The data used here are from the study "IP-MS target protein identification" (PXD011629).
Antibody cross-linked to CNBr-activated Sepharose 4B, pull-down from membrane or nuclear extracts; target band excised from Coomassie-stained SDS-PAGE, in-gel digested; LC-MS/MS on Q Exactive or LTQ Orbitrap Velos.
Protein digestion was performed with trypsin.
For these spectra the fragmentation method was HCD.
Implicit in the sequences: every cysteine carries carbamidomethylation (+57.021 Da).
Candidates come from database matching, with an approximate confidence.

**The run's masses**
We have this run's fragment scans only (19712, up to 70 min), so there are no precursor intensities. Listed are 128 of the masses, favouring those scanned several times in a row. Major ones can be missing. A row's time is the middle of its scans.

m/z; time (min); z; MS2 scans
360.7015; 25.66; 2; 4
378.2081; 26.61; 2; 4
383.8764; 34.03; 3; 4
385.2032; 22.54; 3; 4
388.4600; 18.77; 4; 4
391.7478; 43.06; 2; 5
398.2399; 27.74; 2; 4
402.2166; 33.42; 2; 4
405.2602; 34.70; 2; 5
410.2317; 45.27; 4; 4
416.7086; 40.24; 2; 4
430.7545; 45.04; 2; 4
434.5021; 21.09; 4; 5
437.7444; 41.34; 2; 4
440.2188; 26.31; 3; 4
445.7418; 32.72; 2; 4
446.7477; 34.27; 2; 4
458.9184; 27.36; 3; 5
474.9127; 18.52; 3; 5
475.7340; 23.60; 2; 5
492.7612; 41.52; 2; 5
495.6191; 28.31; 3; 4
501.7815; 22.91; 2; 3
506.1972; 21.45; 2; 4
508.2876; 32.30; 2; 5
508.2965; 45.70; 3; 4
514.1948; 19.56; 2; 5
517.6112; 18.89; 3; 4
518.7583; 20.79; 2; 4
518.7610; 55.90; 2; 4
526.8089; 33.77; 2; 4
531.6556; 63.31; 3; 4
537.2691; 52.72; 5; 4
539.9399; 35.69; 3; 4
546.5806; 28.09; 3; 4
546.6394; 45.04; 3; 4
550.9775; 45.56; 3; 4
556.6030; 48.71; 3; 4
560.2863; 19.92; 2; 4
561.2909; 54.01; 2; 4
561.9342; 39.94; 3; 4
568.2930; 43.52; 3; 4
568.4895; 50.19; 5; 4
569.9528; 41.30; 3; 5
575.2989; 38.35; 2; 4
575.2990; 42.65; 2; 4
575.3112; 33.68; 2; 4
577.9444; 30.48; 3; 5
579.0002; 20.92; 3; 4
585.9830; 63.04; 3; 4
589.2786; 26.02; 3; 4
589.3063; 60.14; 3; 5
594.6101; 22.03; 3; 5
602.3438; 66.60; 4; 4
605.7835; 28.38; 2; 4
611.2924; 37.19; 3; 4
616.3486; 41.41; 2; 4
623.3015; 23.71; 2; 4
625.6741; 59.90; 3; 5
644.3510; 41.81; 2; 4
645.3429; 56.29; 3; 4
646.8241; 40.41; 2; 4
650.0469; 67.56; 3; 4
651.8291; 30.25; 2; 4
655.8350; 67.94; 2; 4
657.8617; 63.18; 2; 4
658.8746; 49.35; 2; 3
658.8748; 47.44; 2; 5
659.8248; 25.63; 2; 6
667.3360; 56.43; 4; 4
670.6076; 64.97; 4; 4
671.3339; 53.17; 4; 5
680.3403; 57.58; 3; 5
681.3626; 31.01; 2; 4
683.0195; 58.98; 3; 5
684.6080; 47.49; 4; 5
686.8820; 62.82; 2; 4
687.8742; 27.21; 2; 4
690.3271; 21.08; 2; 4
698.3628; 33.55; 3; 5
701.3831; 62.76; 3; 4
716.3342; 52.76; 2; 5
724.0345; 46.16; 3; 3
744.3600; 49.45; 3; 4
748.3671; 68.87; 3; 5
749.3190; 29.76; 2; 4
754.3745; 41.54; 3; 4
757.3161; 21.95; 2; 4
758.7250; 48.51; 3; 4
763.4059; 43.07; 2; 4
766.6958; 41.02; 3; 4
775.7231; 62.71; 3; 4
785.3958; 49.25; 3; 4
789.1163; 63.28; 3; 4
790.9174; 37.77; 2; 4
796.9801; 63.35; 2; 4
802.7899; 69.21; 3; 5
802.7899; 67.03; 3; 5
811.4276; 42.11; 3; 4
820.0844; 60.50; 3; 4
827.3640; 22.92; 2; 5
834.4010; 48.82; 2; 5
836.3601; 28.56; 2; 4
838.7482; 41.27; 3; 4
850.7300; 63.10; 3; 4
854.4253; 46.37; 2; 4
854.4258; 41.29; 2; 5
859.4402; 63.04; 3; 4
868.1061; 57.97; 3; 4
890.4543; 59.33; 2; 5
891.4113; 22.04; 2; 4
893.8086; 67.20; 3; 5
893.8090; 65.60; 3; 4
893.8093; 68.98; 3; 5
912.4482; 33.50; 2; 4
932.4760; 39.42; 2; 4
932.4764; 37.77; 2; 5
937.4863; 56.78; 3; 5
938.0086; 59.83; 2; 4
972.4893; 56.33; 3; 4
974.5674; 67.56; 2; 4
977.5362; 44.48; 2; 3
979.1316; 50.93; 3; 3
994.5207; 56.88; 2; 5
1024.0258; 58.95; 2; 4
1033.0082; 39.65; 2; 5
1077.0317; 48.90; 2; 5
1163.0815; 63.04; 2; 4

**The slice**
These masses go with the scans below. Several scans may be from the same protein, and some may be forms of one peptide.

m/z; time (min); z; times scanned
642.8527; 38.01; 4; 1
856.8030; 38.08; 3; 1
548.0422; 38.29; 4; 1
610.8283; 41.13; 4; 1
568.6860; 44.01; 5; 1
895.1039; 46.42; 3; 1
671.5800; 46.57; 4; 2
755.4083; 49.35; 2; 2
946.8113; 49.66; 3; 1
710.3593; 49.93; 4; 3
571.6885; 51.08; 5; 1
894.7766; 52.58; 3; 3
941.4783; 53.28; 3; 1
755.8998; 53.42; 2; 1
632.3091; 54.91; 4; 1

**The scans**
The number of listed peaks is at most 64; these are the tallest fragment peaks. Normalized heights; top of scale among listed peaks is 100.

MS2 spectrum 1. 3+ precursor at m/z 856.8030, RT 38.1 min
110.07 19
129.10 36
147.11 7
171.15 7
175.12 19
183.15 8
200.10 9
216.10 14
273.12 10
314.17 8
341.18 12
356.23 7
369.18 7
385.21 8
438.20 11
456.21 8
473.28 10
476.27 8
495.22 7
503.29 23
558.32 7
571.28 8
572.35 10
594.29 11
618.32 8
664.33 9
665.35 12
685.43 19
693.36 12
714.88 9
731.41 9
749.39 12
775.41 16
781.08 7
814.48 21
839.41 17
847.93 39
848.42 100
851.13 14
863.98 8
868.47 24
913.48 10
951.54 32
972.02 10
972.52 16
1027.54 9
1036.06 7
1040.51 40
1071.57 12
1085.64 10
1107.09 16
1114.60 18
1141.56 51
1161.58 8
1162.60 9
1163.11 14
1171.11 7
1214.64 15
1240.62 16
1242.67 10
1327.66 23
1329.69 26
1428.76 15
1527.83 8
Peak assignments:
* 951.54 = y8
* 1329.69 = y11
* 814.48 = y7
* 685.43 = y6
* 175.12 = y1
* 110.07 = imm H
* 1114.60 = y9
* 1107.09 = y20++
* 972.52 = y17++ 13C
* 1428.76 = y12
* 1163.11 = y21-NH3++ 13C
* 851.13 = precursor-NH3+++
* 1071.57 = y19++
* 665.35 = y11++
* 473.28 = y4
* 572.35 = y5
* 1242.67 = y10
* 913.48 = b9
* 972.02 = y17++
* 1162.60 = y21-NH3++
* 1027.54 = y18-NH3++
* 714.88 = y12++
* 863.98 = y15++
* 476.27 = y8++
* 1527.83 = y13
* 356.23 = b3
* 1036.06 = y18++
* 1171.11 = y21++
* 781.08 = y21+++
Top candidate: KVQAAQSEAKVVSQYHELVVQAR (0.99)
Protein: MICOS complex subunit MIC60 (IMMT, Q16891, Homo sapiens)

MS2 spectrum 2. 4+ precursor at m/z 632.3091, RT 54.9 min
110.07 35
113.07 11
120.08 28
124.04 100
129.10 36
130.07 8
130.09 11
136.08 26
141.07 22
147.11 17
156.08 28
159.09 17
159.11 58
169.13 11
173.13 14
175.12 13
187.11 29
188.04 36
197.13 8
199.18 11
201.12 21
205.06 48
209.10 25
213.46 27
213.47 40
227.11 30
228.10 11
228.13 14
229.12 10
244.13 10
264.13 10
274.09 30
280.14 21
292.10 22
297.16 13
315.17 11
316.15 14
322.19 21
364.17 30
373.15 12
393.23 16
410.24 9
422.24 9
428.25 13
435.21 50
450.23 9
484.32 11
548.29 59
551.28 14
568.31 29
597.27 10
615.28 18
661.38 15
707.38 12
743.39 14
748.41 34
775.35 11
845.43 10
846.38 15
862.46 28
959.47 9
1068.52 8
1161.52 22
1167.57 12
Peak assignments:
* 548.29 = y5
* 435.21 = y4
* 205.06 = b2
* 110.07 = imm H
* 748.41 = y7
* 227.11 = y2
* 364.17 = y3
* 274.09 = b3-H2O
* 156.08 = y1
* 862.46 = y8
* 209.10 = y2-H2O
* 292.10 = b3
* 141.07 = b2-CH4SO
* 322.19 = int. IAH
* 280.14 = int. AHA
* 393.23 = int. IAHA
* 661.38 = y6
* 316.15 = int. SDL
* 428.25 = int. LADK
* 373.15 = b4-H2O
* 228.10 = b3-CH4SO
* 315.17 = int. ADK
* 845.43 = y8-NH3
* 1068.52 = y20++
Top candidate: GM[+15.9949]SVSDLADKLSTDDLNSLIAHAH (0.90)
Protein: MICOS complex subunit MIC60 (IMMT, Q16891, Homo sapiens)

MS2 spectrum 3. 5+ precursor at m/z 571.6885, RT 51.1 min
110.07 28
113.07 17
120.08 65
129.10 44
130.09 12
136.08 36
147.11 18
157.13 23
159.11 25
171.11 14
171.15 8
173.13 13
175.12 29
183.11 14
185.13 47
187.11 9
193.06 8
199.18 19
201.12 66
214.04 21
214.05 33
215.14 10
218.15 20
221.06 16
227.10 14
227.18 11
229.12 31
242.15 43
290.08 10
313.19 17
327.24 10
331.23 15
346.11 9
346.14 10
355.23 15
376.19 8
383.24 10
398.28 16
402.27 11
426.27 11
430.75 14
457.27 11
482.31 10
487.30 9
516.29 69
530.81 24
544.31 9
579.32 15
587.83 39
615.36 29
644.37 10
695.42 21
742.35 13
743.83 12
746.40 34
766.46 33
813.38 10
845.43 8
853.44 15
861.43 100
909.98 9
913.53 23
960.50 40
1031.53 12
Peak assignments:
* 587.83 = y10++
* 175.12 = y1
* 110.07 = imm H
* 530.81 = y9++
* 221.06 = b2
* 579.32 = y10-NH3++
* 853.44 = y15++
* 430.75 = y7++
* 1031.53 = y18++
* 644.37 = y11++
* 290.08 = b3-H2O
* 909.98 = y16++
* 487.30 = y8++
* 193.06 = a2
Top candidate: GM[+31.9898]SVSDLADKLSTDDLNSLIAHAHRR (0.40)
Protein: MICOS complex subunit MIC60 (IMMT, Q16891, Homo sapiens), if the peptide is right

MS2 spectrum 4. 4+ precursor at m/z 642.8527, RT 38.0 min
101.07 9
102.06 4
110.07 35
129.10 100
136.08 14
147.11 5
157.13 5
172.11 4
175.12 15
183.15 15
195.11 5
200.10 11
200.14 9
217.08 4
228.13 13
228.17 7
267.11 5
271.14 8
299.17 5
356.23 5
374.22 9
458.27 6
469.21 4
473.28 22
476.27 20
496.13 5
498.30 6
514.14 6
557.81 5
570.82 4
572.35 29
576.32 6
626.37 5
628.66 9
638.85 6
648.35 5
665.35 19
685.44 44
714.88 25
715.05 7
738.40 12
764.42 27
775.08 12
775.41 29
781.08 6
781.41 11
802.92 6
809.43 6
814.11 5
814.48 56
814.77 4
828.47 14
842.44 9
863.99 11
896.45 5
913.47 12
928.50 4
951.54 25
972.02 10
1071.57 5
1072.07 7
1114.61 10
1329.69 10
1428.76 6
Same neutral mass as scan 1, at another charge and at about the same time. The peaks in common include that scan's y11, y11++, y12, y12++, y15++, y17++, y19++ and y21+++.
Peak assignments:
* 814.48 = y7
* 685.44 = y6
* 110.07 = imm H
* 572.35 = y5
* 764.42 = y13++
* 714.88 = y12++
* 951.54 = y8
* 473.28 = y4
* 476.27 = y8++
* 665.35 = y11++
* 175.12 = y1
* 136.08 = imm Y
* 828.47 = y14++
* 228.13 = int. VQ
* 738.40 = y20+++
* 913.47 = b9
* 200.10 = int. QA
* 781.41 = y21+++ 13C
* 863.99 = y15++
* 1114.61 = y9
* 1329.69 = y11
* 972.02 = y17++
* 842.44 = b8
* 200.14 = int. AK
* 374.22 = y3
* 628.66 = b17+++
* 101.07 = imm Q
* 271.14 = int. QAA
* 1072.07 = y19++ 13C
* 228.17 = b2
* 781.08 = y21+++
* 1428.76 = y12
* 576.32 = y15+++
* 498.30 = b5
* 809.43 = b15++
* 626.37 = b6
* 299.17 = int. VQA
* 557.81 = y9++
* 648.35 = y17+++
* 1071.57 = y19++
* 896.45 = b9-NH3
* 814.11 = y22+++
* 267.11 = int. HE
* 356.23 = b3
* 102.06 = imm E
* 570.82 = b11++
* 217.08 = int. SE
* 172.11 = int. QA-CO
* 928.50 = y16++
Top candidate: KVQAAQSEAKVVSQYHELVVQAR (0.99)
Protein: MICOS complex subunit MIC60 (IMMT, Q16891, Homo sapiens)

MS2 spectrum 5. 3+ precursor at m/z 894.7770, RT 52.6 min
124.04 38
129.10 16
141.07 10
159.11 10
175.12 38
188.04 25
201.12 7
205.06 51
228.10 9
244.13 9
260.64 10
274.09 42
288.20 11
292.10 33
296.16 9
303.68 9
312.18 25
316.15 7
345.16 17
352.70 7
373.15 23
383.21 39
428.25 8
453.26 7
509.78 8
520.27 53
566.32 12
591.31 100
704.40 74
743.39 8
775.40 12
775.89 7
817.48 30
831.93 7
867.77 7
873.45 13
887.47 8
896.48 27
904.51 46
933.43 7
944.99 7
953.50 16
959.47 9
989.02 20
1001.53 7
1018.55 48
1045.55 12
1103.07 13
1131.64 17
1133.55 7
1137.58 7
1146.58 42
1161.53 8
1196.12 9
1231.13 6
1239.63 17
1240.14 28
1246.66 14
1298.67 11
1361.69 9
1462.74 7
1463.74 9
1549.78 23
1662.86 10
Relative to scan 2, the neutral mass is about 156.10 Da heavier. Shared peaks include scan 2's b2 and b3. Moved by the same mass: scan 2's y1 to 312.18 (y2 here), y2 to 383.21 (y3 here), y3 to 520.27 (y4 here), y4 to 591.31 (y5 here), y5 to 704.40 (y6 here).
Peak assignments:
* 591.31 = y5
* 704.40 = y6
* 520.27 = y4
* 205.06 = b2
* 1018.55 = y9
* 904.51 = y8
* 1146.58 = y21++
* 274.09 = b3-H2O
* 383.21 = y3
* 175.12 = y1
* 292.10 = b3
* 817.48 = y7
* 1240.14 = y23++ 13C
* 312.18 = y2
* 1549.78 = y14
* 373.15 = b4-H2O
* 989.02 = y18++
* 1131.64 = y10
* 1239.63 = y23++
* 953.50 = y17++
* 1246.66 = y11
* 873.45 = precursor-CH4SO+++
* 1103.07 = y20++
* 1045.55 = y19++
* 566.32 = y10++
* 1662.86 = y15
* 260.64 = y4++
* 141.07 = b2-CH4SO
* 1361.69 = y12
* 1196.12 = y22++
* 1463.74 = y13 13C
* 228.10 = b3-CH4SO
* 244.13 = int. DK
* 296.16 = y5++
* 509.78 = y9++
* 428.25 = int. LADK
* 831.93 = y15++
* 352.70 = y6++
* 201.12 = int. LS
* 1001.53 = y9-NH3
* 933.43 = b18++
* 1137.58 = y21-H2O++
* 944.99 = y17-NH3++
* 1133.55 = b11
* 1462.74 = y13
* 316.15 = int. SDL
* 1231.13 = y23-NH3++
Top candidate: GM[+15.9949]SVSDLADKLSTDDLNSLIAHAHR (0.99)
Protein: MICOS complex subunit MIC60 (IMMT, Q16891, Homo sapiens)

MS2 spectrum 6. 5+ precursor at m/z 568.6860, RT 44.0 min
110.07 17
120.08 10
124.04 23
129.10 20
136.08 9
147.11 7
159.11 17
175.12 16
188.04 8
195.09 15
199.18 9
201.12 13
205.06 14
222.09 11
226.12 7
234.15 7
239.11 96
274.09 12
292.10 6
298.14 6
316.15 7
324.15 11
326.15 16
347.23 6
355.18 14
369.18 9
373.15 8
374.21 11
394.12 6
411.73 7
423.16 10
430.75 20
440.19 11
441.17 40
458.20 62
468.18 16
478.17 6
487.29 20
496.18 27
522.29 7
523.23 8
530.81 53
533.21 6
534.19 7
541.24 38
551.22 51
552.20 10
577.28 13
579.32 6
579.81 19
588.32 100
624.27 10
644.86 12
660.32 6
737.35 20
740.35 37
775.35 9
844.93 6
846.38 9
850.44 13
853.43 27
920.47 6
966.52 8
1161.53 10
Against scan 5, this peptide measures about 157.08 Da heavier. Recurring here: scan 5's b2, b3 and y1. Shifted by that mass, divided by the ion's charge: scan 5's y9++ to 588.32 (y10++ here), y10++ to 644.86 (y11++ here).
Peak assignments:
* 588.32 = y10++
* 530.81 = y9++
* 487.29 = y8++
* 430.75 = y7++
* 579.81 = y10-NH3++
* 110.07 = imm H
* 175.12 = y1
* 205.06 = b2
* 274.09 = b3-H2O
* 644.86 = y11++
* 374.21 = y6++
* 373.15 = b4-H2O
* 522.29 = y4-NH3
* 316.15 = int. SDL
* 579.32 = y10-H2O++
* 298.14 = int. SDL-H2O
* 292.10 = b3
* 844.93 = y15-H2O++
Top candidate: GM[+15.9949]SVSDLADKLSTDDLN[+0.9840]SLIAHAHRR (0.90)
Protein: MICOS complex subunit MIC60 (IMMT, Q16891, Homo sapiens)

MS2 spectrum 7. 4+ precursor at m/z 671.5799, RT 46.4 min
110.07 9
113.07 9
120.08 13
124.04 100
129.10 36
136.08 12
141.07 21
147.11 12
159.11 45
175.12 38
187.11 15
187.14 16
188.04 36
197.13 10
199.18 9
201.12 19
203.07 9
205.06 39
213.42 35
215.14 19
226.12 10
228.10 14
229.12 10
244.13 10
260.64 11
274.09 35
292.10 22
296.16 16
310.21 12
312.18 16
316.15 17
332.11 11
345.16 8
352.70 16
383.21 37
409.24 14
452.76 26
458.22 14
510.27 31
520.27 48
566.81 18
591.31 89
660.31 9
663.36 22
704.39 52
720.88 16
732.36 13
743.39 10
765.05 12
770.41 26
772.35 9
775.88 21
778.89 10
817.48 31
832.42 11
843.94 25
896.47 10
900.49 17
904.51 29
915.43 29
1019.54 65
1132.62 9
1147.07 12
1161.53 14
Relative to scan 5, this peptide measures about 0.98 Da heavier. Shared peaks include scan 5's y4, y4++, y5, y5++, y6, y6++, y7 and y8. Moved by the same mass, divided by the ion's charge: scan 5's y9 to 1019.54, y9++ to 510.27, y10 to 1132.62, y10++ to 566.81, y15++ to 832.42.
Peak assignments:
* 591.31 = y5
* 1019.54 = y9
* 704.39 = y6
* 520.27 = y4
* 159.11 = int. SV-CO
* 205.06 = b2
* 175.12 = y1
* 383.21 = y3
* 274.09 = b3-H2O
* 510.27 = y9++
* 817.48 = y7
* 904.51 = y8
* 452.76 = y8++
* 292.10 = b3
* 141.07 = b2-CH4SO
* 775.88 = y14++
* 201.12 = int. LS
* 566.81 = y10++
* 316.15 = int. SDL
* 296.16 = y5++
* 352.70 = y6++
* 312.18 = y2
* 187.11 = int. SV
* 228.10 = b3-CH4SO
* 409.24 = y7++
* 732.36 = y13++
* 765.05 = y21+++
* 1147.07 = y21++
* 332.11 = int. TDD
* 260.64 = y4++
* 832.42 = y15++
* 244.13 = int. DK
* 896.47 = y16++
* 229.12 = int. DL
* 110.07 = imm H
* 1132.62 = y10
* 203.07 = int. SD
Top candidate: GM[+15.9949]SVSDLADKLSTDDLN[+0.9840]SLIAHAHR (0.99)
Protein: MICOS complex subunit MIC60 (IMMT, Q16891, Homo sapiens)

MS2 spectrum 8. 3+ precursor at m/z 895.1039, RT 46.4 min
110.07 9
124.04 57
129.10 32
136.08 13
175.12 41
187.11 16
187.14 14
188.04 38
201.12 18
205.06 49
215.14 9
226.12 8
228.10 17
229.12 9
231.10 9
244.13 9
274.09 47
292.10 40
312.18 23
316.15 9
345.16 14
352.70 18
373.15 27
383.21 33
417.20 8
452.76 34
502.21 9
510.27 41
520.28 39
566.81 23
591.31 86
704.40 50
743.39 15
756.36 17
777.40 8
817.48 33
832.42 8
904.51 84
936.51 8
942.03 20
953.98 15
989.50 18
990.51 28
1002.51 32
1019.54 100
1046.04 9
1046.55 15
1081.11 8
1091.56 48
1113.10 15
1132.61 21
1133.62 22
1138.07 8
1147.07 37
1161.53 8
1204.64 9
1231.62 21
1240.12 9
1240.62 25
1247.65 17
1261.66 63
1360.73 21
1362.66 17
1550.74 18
The same neutral mass as scan 7, at another charge and at about the same time. Recurring here: scan 7's y8, y8++, y9, y9++, y10, y10++, y15++ and y21++.
Peak assignments:
* 1019.54 = y9
* 591.31 = y5
* 904.51 = y8
* 704.40 = y6
* 205.06 = b2
* 274.09 = b3-H2O
* 175.12 = y1
* 510.27 = y9++
* 292.10 = b3
* 520.28 = y4
* 1147.07 = y21++
* 452.76 = y8++
* 817.48 = y7
* 383.21 = y3
* 1002.51 = y9-NH3
* 373.15 = b4-H2O
* 1240.62 = y23++ 13C
* 566.81 = y10++
* 312.18 = y2
* 1133.62 = y10 13C
* 1231.62 = y23-NH3++
* 1132.61 = y10
* 1550.74 = y14
* 989.50 = y18++
* 201.12 = int. LS
* 352.70 = y6++
* 228.10 = b3-CH4SO
* 1362.66 = y12
* 1247.65 = y11
* 187.11 = int. SV
* 1046.55 = y19++ 13C
* 953.98 = y17++
* 244.13 = int. DK
* 1240.12 = y23++
* 110.07 = imm H
* 1046.04 = y19++
* 229.12 = int. DL
* 316.15 = int. SDL
* 1138.07 = y21-H2O++
* 417.20 = int. LSTD
* 832.42 = y15++
Top candidate: GM[+15.9949]SVSDLADKLSTDDLN[+0.9840]SLIAHAHR (0.99)
Protein: MICOS complex subunit MIC60 (IMMT, Q16891, Homo sapiens)

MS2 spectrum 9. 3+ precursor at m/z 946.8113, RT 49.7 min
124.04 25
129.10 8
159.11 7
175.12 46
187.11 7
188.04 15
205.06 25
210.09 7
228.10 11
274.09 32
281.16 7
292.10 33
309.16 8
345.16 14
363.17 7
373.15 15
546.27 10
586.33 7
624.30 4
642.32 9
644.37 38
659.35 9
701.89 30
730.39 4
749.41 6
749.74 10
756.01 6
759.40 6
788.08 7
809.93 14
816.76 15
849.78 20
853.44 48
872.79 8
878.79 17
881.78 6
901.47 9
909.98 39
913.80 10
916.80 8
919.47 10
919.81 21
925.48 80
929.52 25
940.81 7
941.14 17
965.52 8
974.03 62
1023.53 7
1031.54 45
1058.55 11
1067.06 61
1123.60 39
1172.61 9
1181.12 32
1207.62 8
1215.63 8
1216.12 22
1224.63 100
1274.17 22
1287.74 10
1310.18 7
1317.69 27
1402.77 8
Relative to scan 6, the neutral mass is about 0.98 Da lighter. The peaks in common include that scan's b2, b3 and y1. Moved by the same mass, divided by the ion's charge: scan 6's y11++ to 644.37.
Peak assignments:
* 1224.63 = y22++
* 925.48 = precursor-CH4SO+++
* 974.03 = y17++
* 1067.06 = y19++
* 853.44 = y15++
* 175.12 = y1
* 1031.54 = y18++
* 909.98 = y16++
* 1123.60 = y20++
* 644.37 = y11++
* 292.10 = b3
* 274.09 = b3-H2O
* 1181.12 = y21++
* 701.89 = y12++
* 1317.69 = y24++
* 205.06 = b2
* 1216.12 = y22-NH3++
* 1274.17 = y23++
* 849.78 = y23+++
* 941.14 = precursor-NH3+++
* 878.79 = y24+++
* 373.15 = b4-H2O
* 809.93 = y14++
* 228.10 = b3-CH4SO
* 1058.55 = y19-NH3++
* 1287.74 = y11
* 659.35 = y5-NH3
* 1172.61 = y21-NH3++
* 901.47 = y16-NH3++
* 1215.63 = y22-H2O++
* 1402.77 = y12
* 965.52 = y17-NH3++
* 187.11 = int. SV
* 159.11 = int. SV-CO
* 940.81 = precursor-H2O+++
* 759.40 = y13++
* 730.39 = y6-NH3
Top candidate: GM[+15.9949]SVSDLADKLSTDDLNSLIAHAHRR (0.99)
Protein: MICOS complex subunit MIC60 (IMMT, Q16891, Homo sapiens)

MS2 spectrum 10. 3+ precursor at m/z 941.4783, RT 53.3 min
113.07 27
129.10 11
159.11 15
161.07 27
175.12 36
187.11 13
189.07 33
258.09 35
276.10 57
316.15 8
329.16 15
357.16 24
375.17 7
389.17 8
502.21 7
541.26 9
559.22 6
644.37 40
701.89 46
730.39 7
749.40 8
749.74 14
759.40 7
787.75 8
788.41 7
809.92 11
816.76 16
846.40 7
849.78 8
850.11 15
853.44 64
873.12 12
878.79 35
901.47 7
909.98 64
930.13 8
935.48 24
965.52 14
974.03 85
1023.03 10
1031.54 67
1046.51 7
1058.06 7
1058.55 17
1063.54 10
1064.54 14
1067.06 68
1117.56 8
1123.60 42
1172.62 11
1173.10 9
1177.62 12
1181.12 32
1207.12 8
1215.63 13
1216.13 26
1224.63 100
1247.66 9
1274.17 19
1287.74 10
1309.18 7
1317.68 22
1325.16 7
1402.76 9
Against scan 9, this peptide measures about 16.00 Da lighter. Shared peaks include that scan's y19++, y20++, y21++, y22++, y23++, y23+++, y24++ and y24+++. Moved by the same mass: scan 9's b2 to 189.07, b3 to 276.10.
Peak assignments:
* 1224.63 = y22++
* 974.03 = y17++
* 1067.06 = y19++
* 1031.54 = y18++
* 853.44 = y15++
* 909.98 = y16++
* 276.10 = b3
* 701.89 = y12++
* 1123.60 = y20++
* 644.37 = y11++
* 175.12 = y1
* 878.79 = y24+++
* 258.09 = b3-H2O
* 189.07 = b2
* 1181.12 = y21++
* 161.07 = a2
* 1216.13 = y22-NH3++
* 357.16 = b4-H2O
* 935.48 = precursor-H2O+++
* 1317.68 = y24++
* 1274.17 = y23++
* 1058.55 = y19-NH3++
* 159.11 = int. SV-CO
* 850.11 = y23+++ 13C
* 965.52 = y17-NH3++
* 1215.63 = y22-H2O++
* 187.11 = int. SV
* 809.92 = y14++
* 1023.03 = y18-NH3++
* 1287.74 = y11
* 1402.76 = y12
* 849.78 = y23+++
* 1117.56 = b11
* 389.17 = int. SVSD
* 316.15 = int. SDL
* 375.17 = b4
* 730.39 = y6-NH3
* 901.47 = y16-NH3++
* 759.40 = y13++
* 1058.06 = y19-H2O++
* 1309.18 = y24-NH3++
* 559.22 = b6-H2O
Top candidate: GMSVSDLADKLSTDDLNSLIAHAHRR (0.99)
Protein: MICOS complex subunit MIC60 (IMMT, Q16891, Homo sapiens)

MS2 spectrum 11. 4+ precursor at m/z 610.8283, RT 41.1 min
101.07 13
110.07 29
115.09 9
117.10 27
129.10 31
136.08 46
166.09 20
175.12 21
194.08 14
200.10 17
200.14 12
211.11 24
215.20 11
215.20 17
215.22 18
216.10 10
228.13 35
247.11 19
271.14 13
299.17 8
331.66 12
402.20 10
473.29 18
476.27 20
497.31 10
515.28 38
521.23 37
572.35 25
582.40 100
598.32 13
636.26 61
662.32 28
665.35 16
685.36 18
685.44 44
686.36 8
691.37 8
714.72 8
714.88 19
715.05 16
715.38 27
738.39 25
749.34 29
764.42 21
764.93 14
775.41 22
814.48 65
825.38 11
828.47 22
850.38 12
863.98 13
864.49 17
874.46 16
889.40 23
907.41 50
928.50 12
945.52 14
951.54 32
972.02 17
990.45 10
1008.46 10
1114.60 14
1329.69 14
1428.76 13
Relative to scan 4, this peptide measures about 128.10 Da lighter. Shared peaks include scan 4's y12, y12++, y13++, y14++, y15++, y16++, y17++ and y20+++. Moved by the same mass: that scan's b3 to 228.13 (b2 here).
Peak assignments:
* 814.48 = y7
* 136.08 = imm Y
* 685.44 = y6
* 228.13 = b2
* 951.54 = y8
* 110.07 = imm H
* 715.38 = y19+++ 13C2
* 738.39 = y20+++
* 572.35 = y5
* 211.11 = b2-NH3
* 828.47 = y14++
* 175.12 = y1
* 764.42 = y13++
* 476.27 = y8++
* 714.88 = y12++
* 473.29 = y4
* 864.49 = y15++ 13C
* 200.10 = int. QA
* 972.02 = y17++
* 665.35 = y11++
* 715.05 = y19+++ 13C
* 1114.60 = y9
* 1329.69 = y11
* 101.07 = imm Q
* 863.98 = y15++
* 1428.76 = y12
* 271.14 = int. QAA
* 200.14 = a2
* 928.50 = y16++
* 216.10 = int. QS
* 714.72 = y19+++
* 299.17 = b3
Top candidate: VQAAQSEAKVVSQYHELVVQAR (0.99)
Protein: MICOS complex subunit MIC60 (IMMT, Q16891, Homo sapiens)
Another precursor seems to contribute: KGTDIM[+15.9949]YTGTLDCWR, charge 3, m/z 611.61; its peaks: b4 402.20, b5 515.28, y3 521.23, y4 636.26, b6 662.32, y5 749.34, b7 825.38, y6 850.38, y7 907.41, y8 1008.46

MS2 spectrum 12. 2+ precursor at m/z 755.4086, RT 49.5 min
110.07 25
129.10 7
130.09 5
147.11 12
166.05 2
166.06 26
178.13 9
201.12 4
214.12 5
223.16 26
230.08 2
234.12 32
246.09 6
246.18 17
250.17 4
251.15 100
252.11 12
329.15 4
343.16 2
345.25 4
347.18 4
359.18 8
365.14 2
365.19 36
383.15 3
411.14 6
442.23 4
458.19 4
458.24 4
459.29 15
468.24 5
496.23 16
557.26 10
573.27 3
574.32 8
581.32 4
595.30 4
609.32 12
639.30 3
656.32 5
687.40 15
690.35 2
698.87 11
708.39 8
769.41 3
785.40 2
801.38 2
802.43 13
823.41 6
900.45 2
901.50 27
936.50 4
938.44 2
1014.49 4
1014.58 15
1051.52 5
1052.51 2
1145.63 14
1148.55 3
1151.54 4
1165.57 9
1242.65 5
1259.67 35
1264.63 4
Peak assignments:
* 251.15 = b2
* 365.19 = b3
* 1259.67 = y11
* 901.50 = y8
* 223.16 = a2
* 110.07 = imm H
* 246.18 = y2
* 496.23 = b4
* 1014.58 = y9
* 687.40 = y6
* 459.29 = y4
* 1145.63 = y10
* 802.43 = y7
* 252.11 = int. HN
* 609.32 = b5
* 147.11 = y1
* 698.87 = y12++
* 1165.57 = b10
* 359.18 = int. NMI
* 708.39 = b6
* 574.32 = y5
* 129.10 = y1-H2O
* 246.09 = int. NM
* 823.41 = b7
* 1051.52 = b9
* 468.24 = a4
* 130.09 = y1-NH3
* 1242.65 = y11-NH3
* 214.12 = int. NV
* 347.18 = b3-H2O
* 345.25 = y3
* 458.19 = int. DLDN
* 581.32 = a5
* 442.23 = int. LDNV
* 1264.63 = b11
* 458.24 = int. NMIV
* 936.50 = b8
* 329.15 = int. DNV
* 383.15 = int. HNM
* 1148.55 = b10-NH3
* 230.08 = int. DN
* 343.16 = int. LDN
* 785.40 = y7-NH3
* 690.35 = y12-NH3++
Top candidate: LHNMIVDLDNVVK (0.99)
Protein: MICOS complex subunit MIC60 (IMMT, Q16891, Homo sapiens)

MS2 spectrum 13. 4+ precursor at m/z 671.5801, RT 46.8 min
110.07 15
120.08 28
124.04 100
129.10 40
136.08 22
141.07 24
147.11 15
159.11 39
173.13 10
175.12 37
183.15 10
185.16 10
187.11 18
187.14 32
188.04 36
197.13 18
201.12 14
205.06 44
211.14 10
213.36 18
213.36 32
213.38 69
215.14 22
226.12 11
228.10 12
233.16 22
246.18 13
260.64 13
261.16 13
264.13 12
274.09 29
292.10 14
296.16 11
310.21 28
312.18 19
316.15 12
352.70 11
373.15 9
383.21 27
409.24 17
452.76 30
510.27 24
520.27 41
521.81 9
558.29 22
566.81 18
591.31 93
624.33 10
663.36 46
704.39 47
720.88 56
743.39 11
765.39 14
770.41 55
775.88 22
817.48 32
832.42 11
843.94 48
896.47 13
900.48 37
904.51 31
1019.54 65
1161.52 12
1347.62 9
The same precursor as scan 7 and at about the same time. Shared peaks include scan 7's y8, y8++, y9, y9++, y10++, y14++, y15++ and y16++.
Peak assignments:
* 591.31 = y5
* 1019.54 = y9
* 704.39 = y6
* 205.06 = b2
* 520.27 = y4
* 159.11 = int. SV-CO
* 175.12 = y1
* 817.48 = y7
* 904.51 = y8
* 452.76 = y8++
* 274.09 = b3-H2O
* 383.21 = y3
* 510.27 = y9++
* 141.07 = b2-CH4SO
* 775.88 = y14++
* 312.18 = y2
* 566.81 = y10++
* 187.11 = int. SV
* 409.24 = y7++
* 110.07 = imm H
* 292.10 = b3
* 201.12 = int. LS
* 260.64 = y4++
* 896.47 = y16++
* 228.10 = b3-CH4SO
* 316.15 = int. SDL
* 296.16 = y5++
* 832.42 = y15++
* 352.70 = y6++
* 624.33 = y11++
* 173.13 = int. LS-CO
* 373.15 = b4-H2O
Top candidate: GM[+15.9949]SVSDLADKLSTDDLN[+0.9840]SLIAHAHR (0.99)
Protein: MICOS complex subunit MIC60 (IMMT, Q16891, Homo sapiens)

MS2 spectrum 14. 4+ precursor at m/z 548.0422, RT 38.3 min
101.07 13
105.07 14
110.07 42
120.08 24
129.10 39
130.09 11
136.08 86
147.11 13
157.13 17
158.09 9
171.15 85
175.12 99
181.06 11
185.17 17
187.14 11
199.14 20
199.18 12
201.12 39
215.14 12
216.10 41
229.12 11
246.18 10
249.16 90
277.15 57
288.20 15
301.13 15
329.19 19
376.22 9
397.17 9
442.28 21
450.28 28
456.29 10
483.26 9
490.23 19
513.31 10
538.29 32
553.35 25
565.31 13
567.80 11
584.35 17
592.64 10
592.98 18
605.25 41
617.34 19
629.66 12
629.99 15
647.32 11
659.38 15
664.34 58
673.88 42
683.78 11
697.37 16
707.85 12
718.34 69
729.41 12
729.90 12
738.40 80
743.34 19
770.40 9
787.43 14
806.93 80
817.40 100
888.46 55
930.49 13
Peak assignments:
* 175.12 = y1
* 136.08 = imm Y
* 171.15 = a2
* 738.40 = y12++
* 806.93 = y13++
* 664.34 = y16+++
* 888.46 = y14++
* 673.88 = y11++
* 110.07 = imm H
* 216.10 = int. SQ
* 538.29 = y13+++
* 450.28 = y3
* 120.08 = imm F
* 199.14 = b2
* 617.34 = y10++
* 592.98 = y14+++ 13C
* 697.37 = y17+++
* 301.13 = int. YH
* 629.99 = b16+++ 13C
* 101.07 = imm Q
* 565.31 = y4
* 629.66 = b16+++
* 567.80 = y9++
* 592.64 = y14+++
* 158.09 = y1-NH3
Top candidate: VVSQYHELVVQARDDFKR (0.99)
Protein: MICOS complex subunit MIC60 (IMMT, Q16891, Homo sapiens)

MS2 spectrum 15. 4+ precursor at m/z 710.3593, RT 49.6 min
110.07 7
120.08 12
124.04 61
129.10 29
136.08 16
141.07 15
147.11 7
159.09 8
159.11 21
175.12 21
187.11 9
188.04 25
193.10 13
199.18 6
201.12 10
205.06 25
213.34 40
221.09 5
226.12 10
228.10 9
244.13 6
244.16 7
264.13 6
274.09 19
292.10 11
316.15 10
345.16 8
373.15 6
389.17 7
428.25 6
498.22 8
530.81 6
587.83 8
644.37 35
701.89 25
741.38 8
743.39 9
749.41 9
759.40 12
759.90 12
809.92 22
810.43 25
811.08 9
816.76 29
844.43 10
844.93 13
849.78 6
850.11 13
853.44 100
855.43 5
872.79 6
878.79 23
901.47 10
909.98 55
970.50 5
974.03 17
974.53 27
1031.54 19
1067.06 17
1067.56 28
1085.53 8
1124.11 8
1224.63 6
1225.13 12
The same neutral mass as scan 9, in a different charge state and at about the same time. Shared peaks include scan 9's y15++, y16++, y17++, y18++, y19++, y22++, y23+++ and y24+++.
Peak assignments:
* 853.44 = y15++
* 909.98 = y16++
* 644.37 = y11++
* 816.76 = y22+++
* 1067.56 = y19++ 13C
* 974.53 = y17++ 13C
* 810.43 = y14++ 13C
* 205.06 = b2
* 701.89 = y12++
* 878.79 = y24+++
* 809.92 = y14++
* 159.11 = int. SV-CO
* 175.12 = y1
* 274.09 = b3-H2O
* 1031.54 = y18++
* 1067.06 = y19++
* 974.03 = y17++
* 141.07 = b2-CH4SO
* 850.11 = y23+++ 13C
* 844.93 = y15-NH3++
* 759.90 = y13++ 13C
* 759.40 = y13++
* 1225.13 = y22++ 13C
* 292.10 = b3
* 901.47 = y16-NH3++
* 201.12 = int. LS
* 844.43 = y15-H2O++
* 316.15 = int. SDL
* 187.11 = int. SV
* 749.41 = y20+++
* 228.10 = b3-CH4SO
* 587.83 = y10++
* 110.07 = imm H
* 389.17 = int. SVSD
* 244.13 = int. DK
* 373.15 = b4-H2O
* 1224.63 = y22++
* 428.25 = int. LADK
* 530.81 = y9++
* 849.78 = y23+++
Top candidate: GM[+15.9949]SVSDLADKLSTDDLNSLIAHAHRR (0.99)
Protein: MICOS complex subunit MIC60 (IMMT, Q16891, Homo sapiens)

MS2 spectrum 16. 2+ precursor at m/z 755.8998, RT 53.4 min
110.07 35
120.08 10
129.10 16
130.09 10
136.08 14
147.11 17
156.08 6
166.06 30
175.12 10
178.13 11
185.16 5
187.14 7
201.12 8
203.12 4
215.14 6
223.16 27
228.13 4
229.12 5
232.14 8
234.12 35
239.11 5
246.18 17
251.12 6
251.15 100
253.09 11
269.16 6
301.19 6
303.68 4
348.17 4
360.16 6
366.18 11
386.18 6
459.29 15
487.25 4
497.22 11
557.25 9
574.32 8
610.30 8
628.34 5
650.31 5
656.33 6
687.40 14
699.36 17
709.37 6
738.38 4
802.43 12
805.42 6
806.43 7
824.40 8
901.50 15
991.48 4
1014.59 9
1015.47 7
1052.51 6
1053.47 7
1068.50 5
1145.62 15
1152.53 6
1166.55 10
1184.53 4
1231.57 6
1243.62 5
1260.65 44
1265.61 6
Relative to scan 12, the neutral mass is about 0.98 Da heavier. Shared peaks include scan 12's y2, y4, y5, y6, y7, y8, y9 and y10. Moved by the same mass: scan 12's b3 to 366.18, b4 to 497.22, b5 to 610.30, b6 to 709.37, b7 to 824.40.
Peak assignments:
* 251.15 = b2
* 1260.65 = y11
* 110.07 = imm H
* 223.16 = a2
* 246.18 = y2
* 147.11 = y1
* 699.36 = y12++
* 129.10 = y1-H2O
* 901.50 = y8
* 459.29 = y4
* 1145.62 = y10
* 687.40 = y6
* 802.43 = y7
* 497.22 = b4
* 253.09 = int. HN[+0.9840]
* 366.18 = b3
* 1166.55 = b10
* 130.09 = y1-NH3
* 1014.59 = y9
* 610.30 = b5
* 201.12 = int. DL-CO
* 574.32 = y5
* 824.40 = b7
* 709.37 = b6
* 1265.61 = b11
* 360.16 = int. N[+0.9840]MI
* 1052.51 = b9
* 229.12 = int. DL
* 1243.62 = y11-NH3
* 348.17 = b3-H2O
Top candidate: LHN[+0.9840]MIVDLDNVVK (0.99)
Protein: MICOS complex subunit MIC60 (IMMT, Q16891, Homo sapiens)

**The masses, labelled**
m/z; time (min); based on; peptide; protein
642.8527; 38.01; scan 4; KVQAAQSEAKVVSQYHELVVQAR; IMMT
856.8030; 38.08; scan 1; KVQAAQSEAKVVSQYHELVVQAR; IMMT
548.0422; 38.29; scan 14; VVSQYHELVVQARDDFKR; IMMT
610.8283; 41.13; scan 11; VQAAQSEAKVVSQYHELVVQAR; IMMT
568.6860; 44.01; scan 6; GM[+15.9949]SVSDLADKLSTDDLN[+0.9840]SLIAHAHRR; IMMT
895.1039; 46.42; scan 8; GM[+15.9949]SVSDLADKLSTDDLN[+0.9840]SLIAHAHR; IMMT
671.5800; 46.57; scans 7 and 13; GM[+15.9949]SVSDLADKLSTDDLN[+0.9840]SLIAHAHR; IMMT
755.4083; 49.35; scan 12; LHNMIVDLDNVVK; IMMT
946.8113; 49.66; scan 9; GM[+15.9949]SVSDLADKLSTDDLNSLIAHAHRR; IMMT
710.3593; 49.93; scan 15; GM[+15.9949]SVSDLADKLSTDDLNSLIAHAHRR; IMMT
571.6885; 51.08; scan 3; GM[+31.9898]SVSDLADKLSTDDLNSLIAHAHRR (only a guess); IMMT, if the peptide is right
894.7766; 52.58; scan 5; GM[+15.9949]SVSDLADKLSTDDLNSLIAHAHR; IMMT
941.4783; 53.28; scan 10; GMSVSDLADKLSTDDLNSLIAHAHRR; IMMT
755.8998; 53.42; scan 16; LHN[+0.9840]MIVDLDNVVK; IMMT
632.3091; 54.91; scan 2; GM[+15.9949]SVSDLADKLSTDDLNSLIAHAH; IMMT

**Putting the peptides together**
- Scans 1, 2, 4, 5, 6, 7, 8, 9, 10, 11, 12, 13, 14, 15 and 16: 7 peptides of MICOS complex subunit MIC60 (IMMT, Q16891, Homo sapiens). These scans cover residues 331-371 and 386-411 of its 758 residues. Scan 3 may belong here too.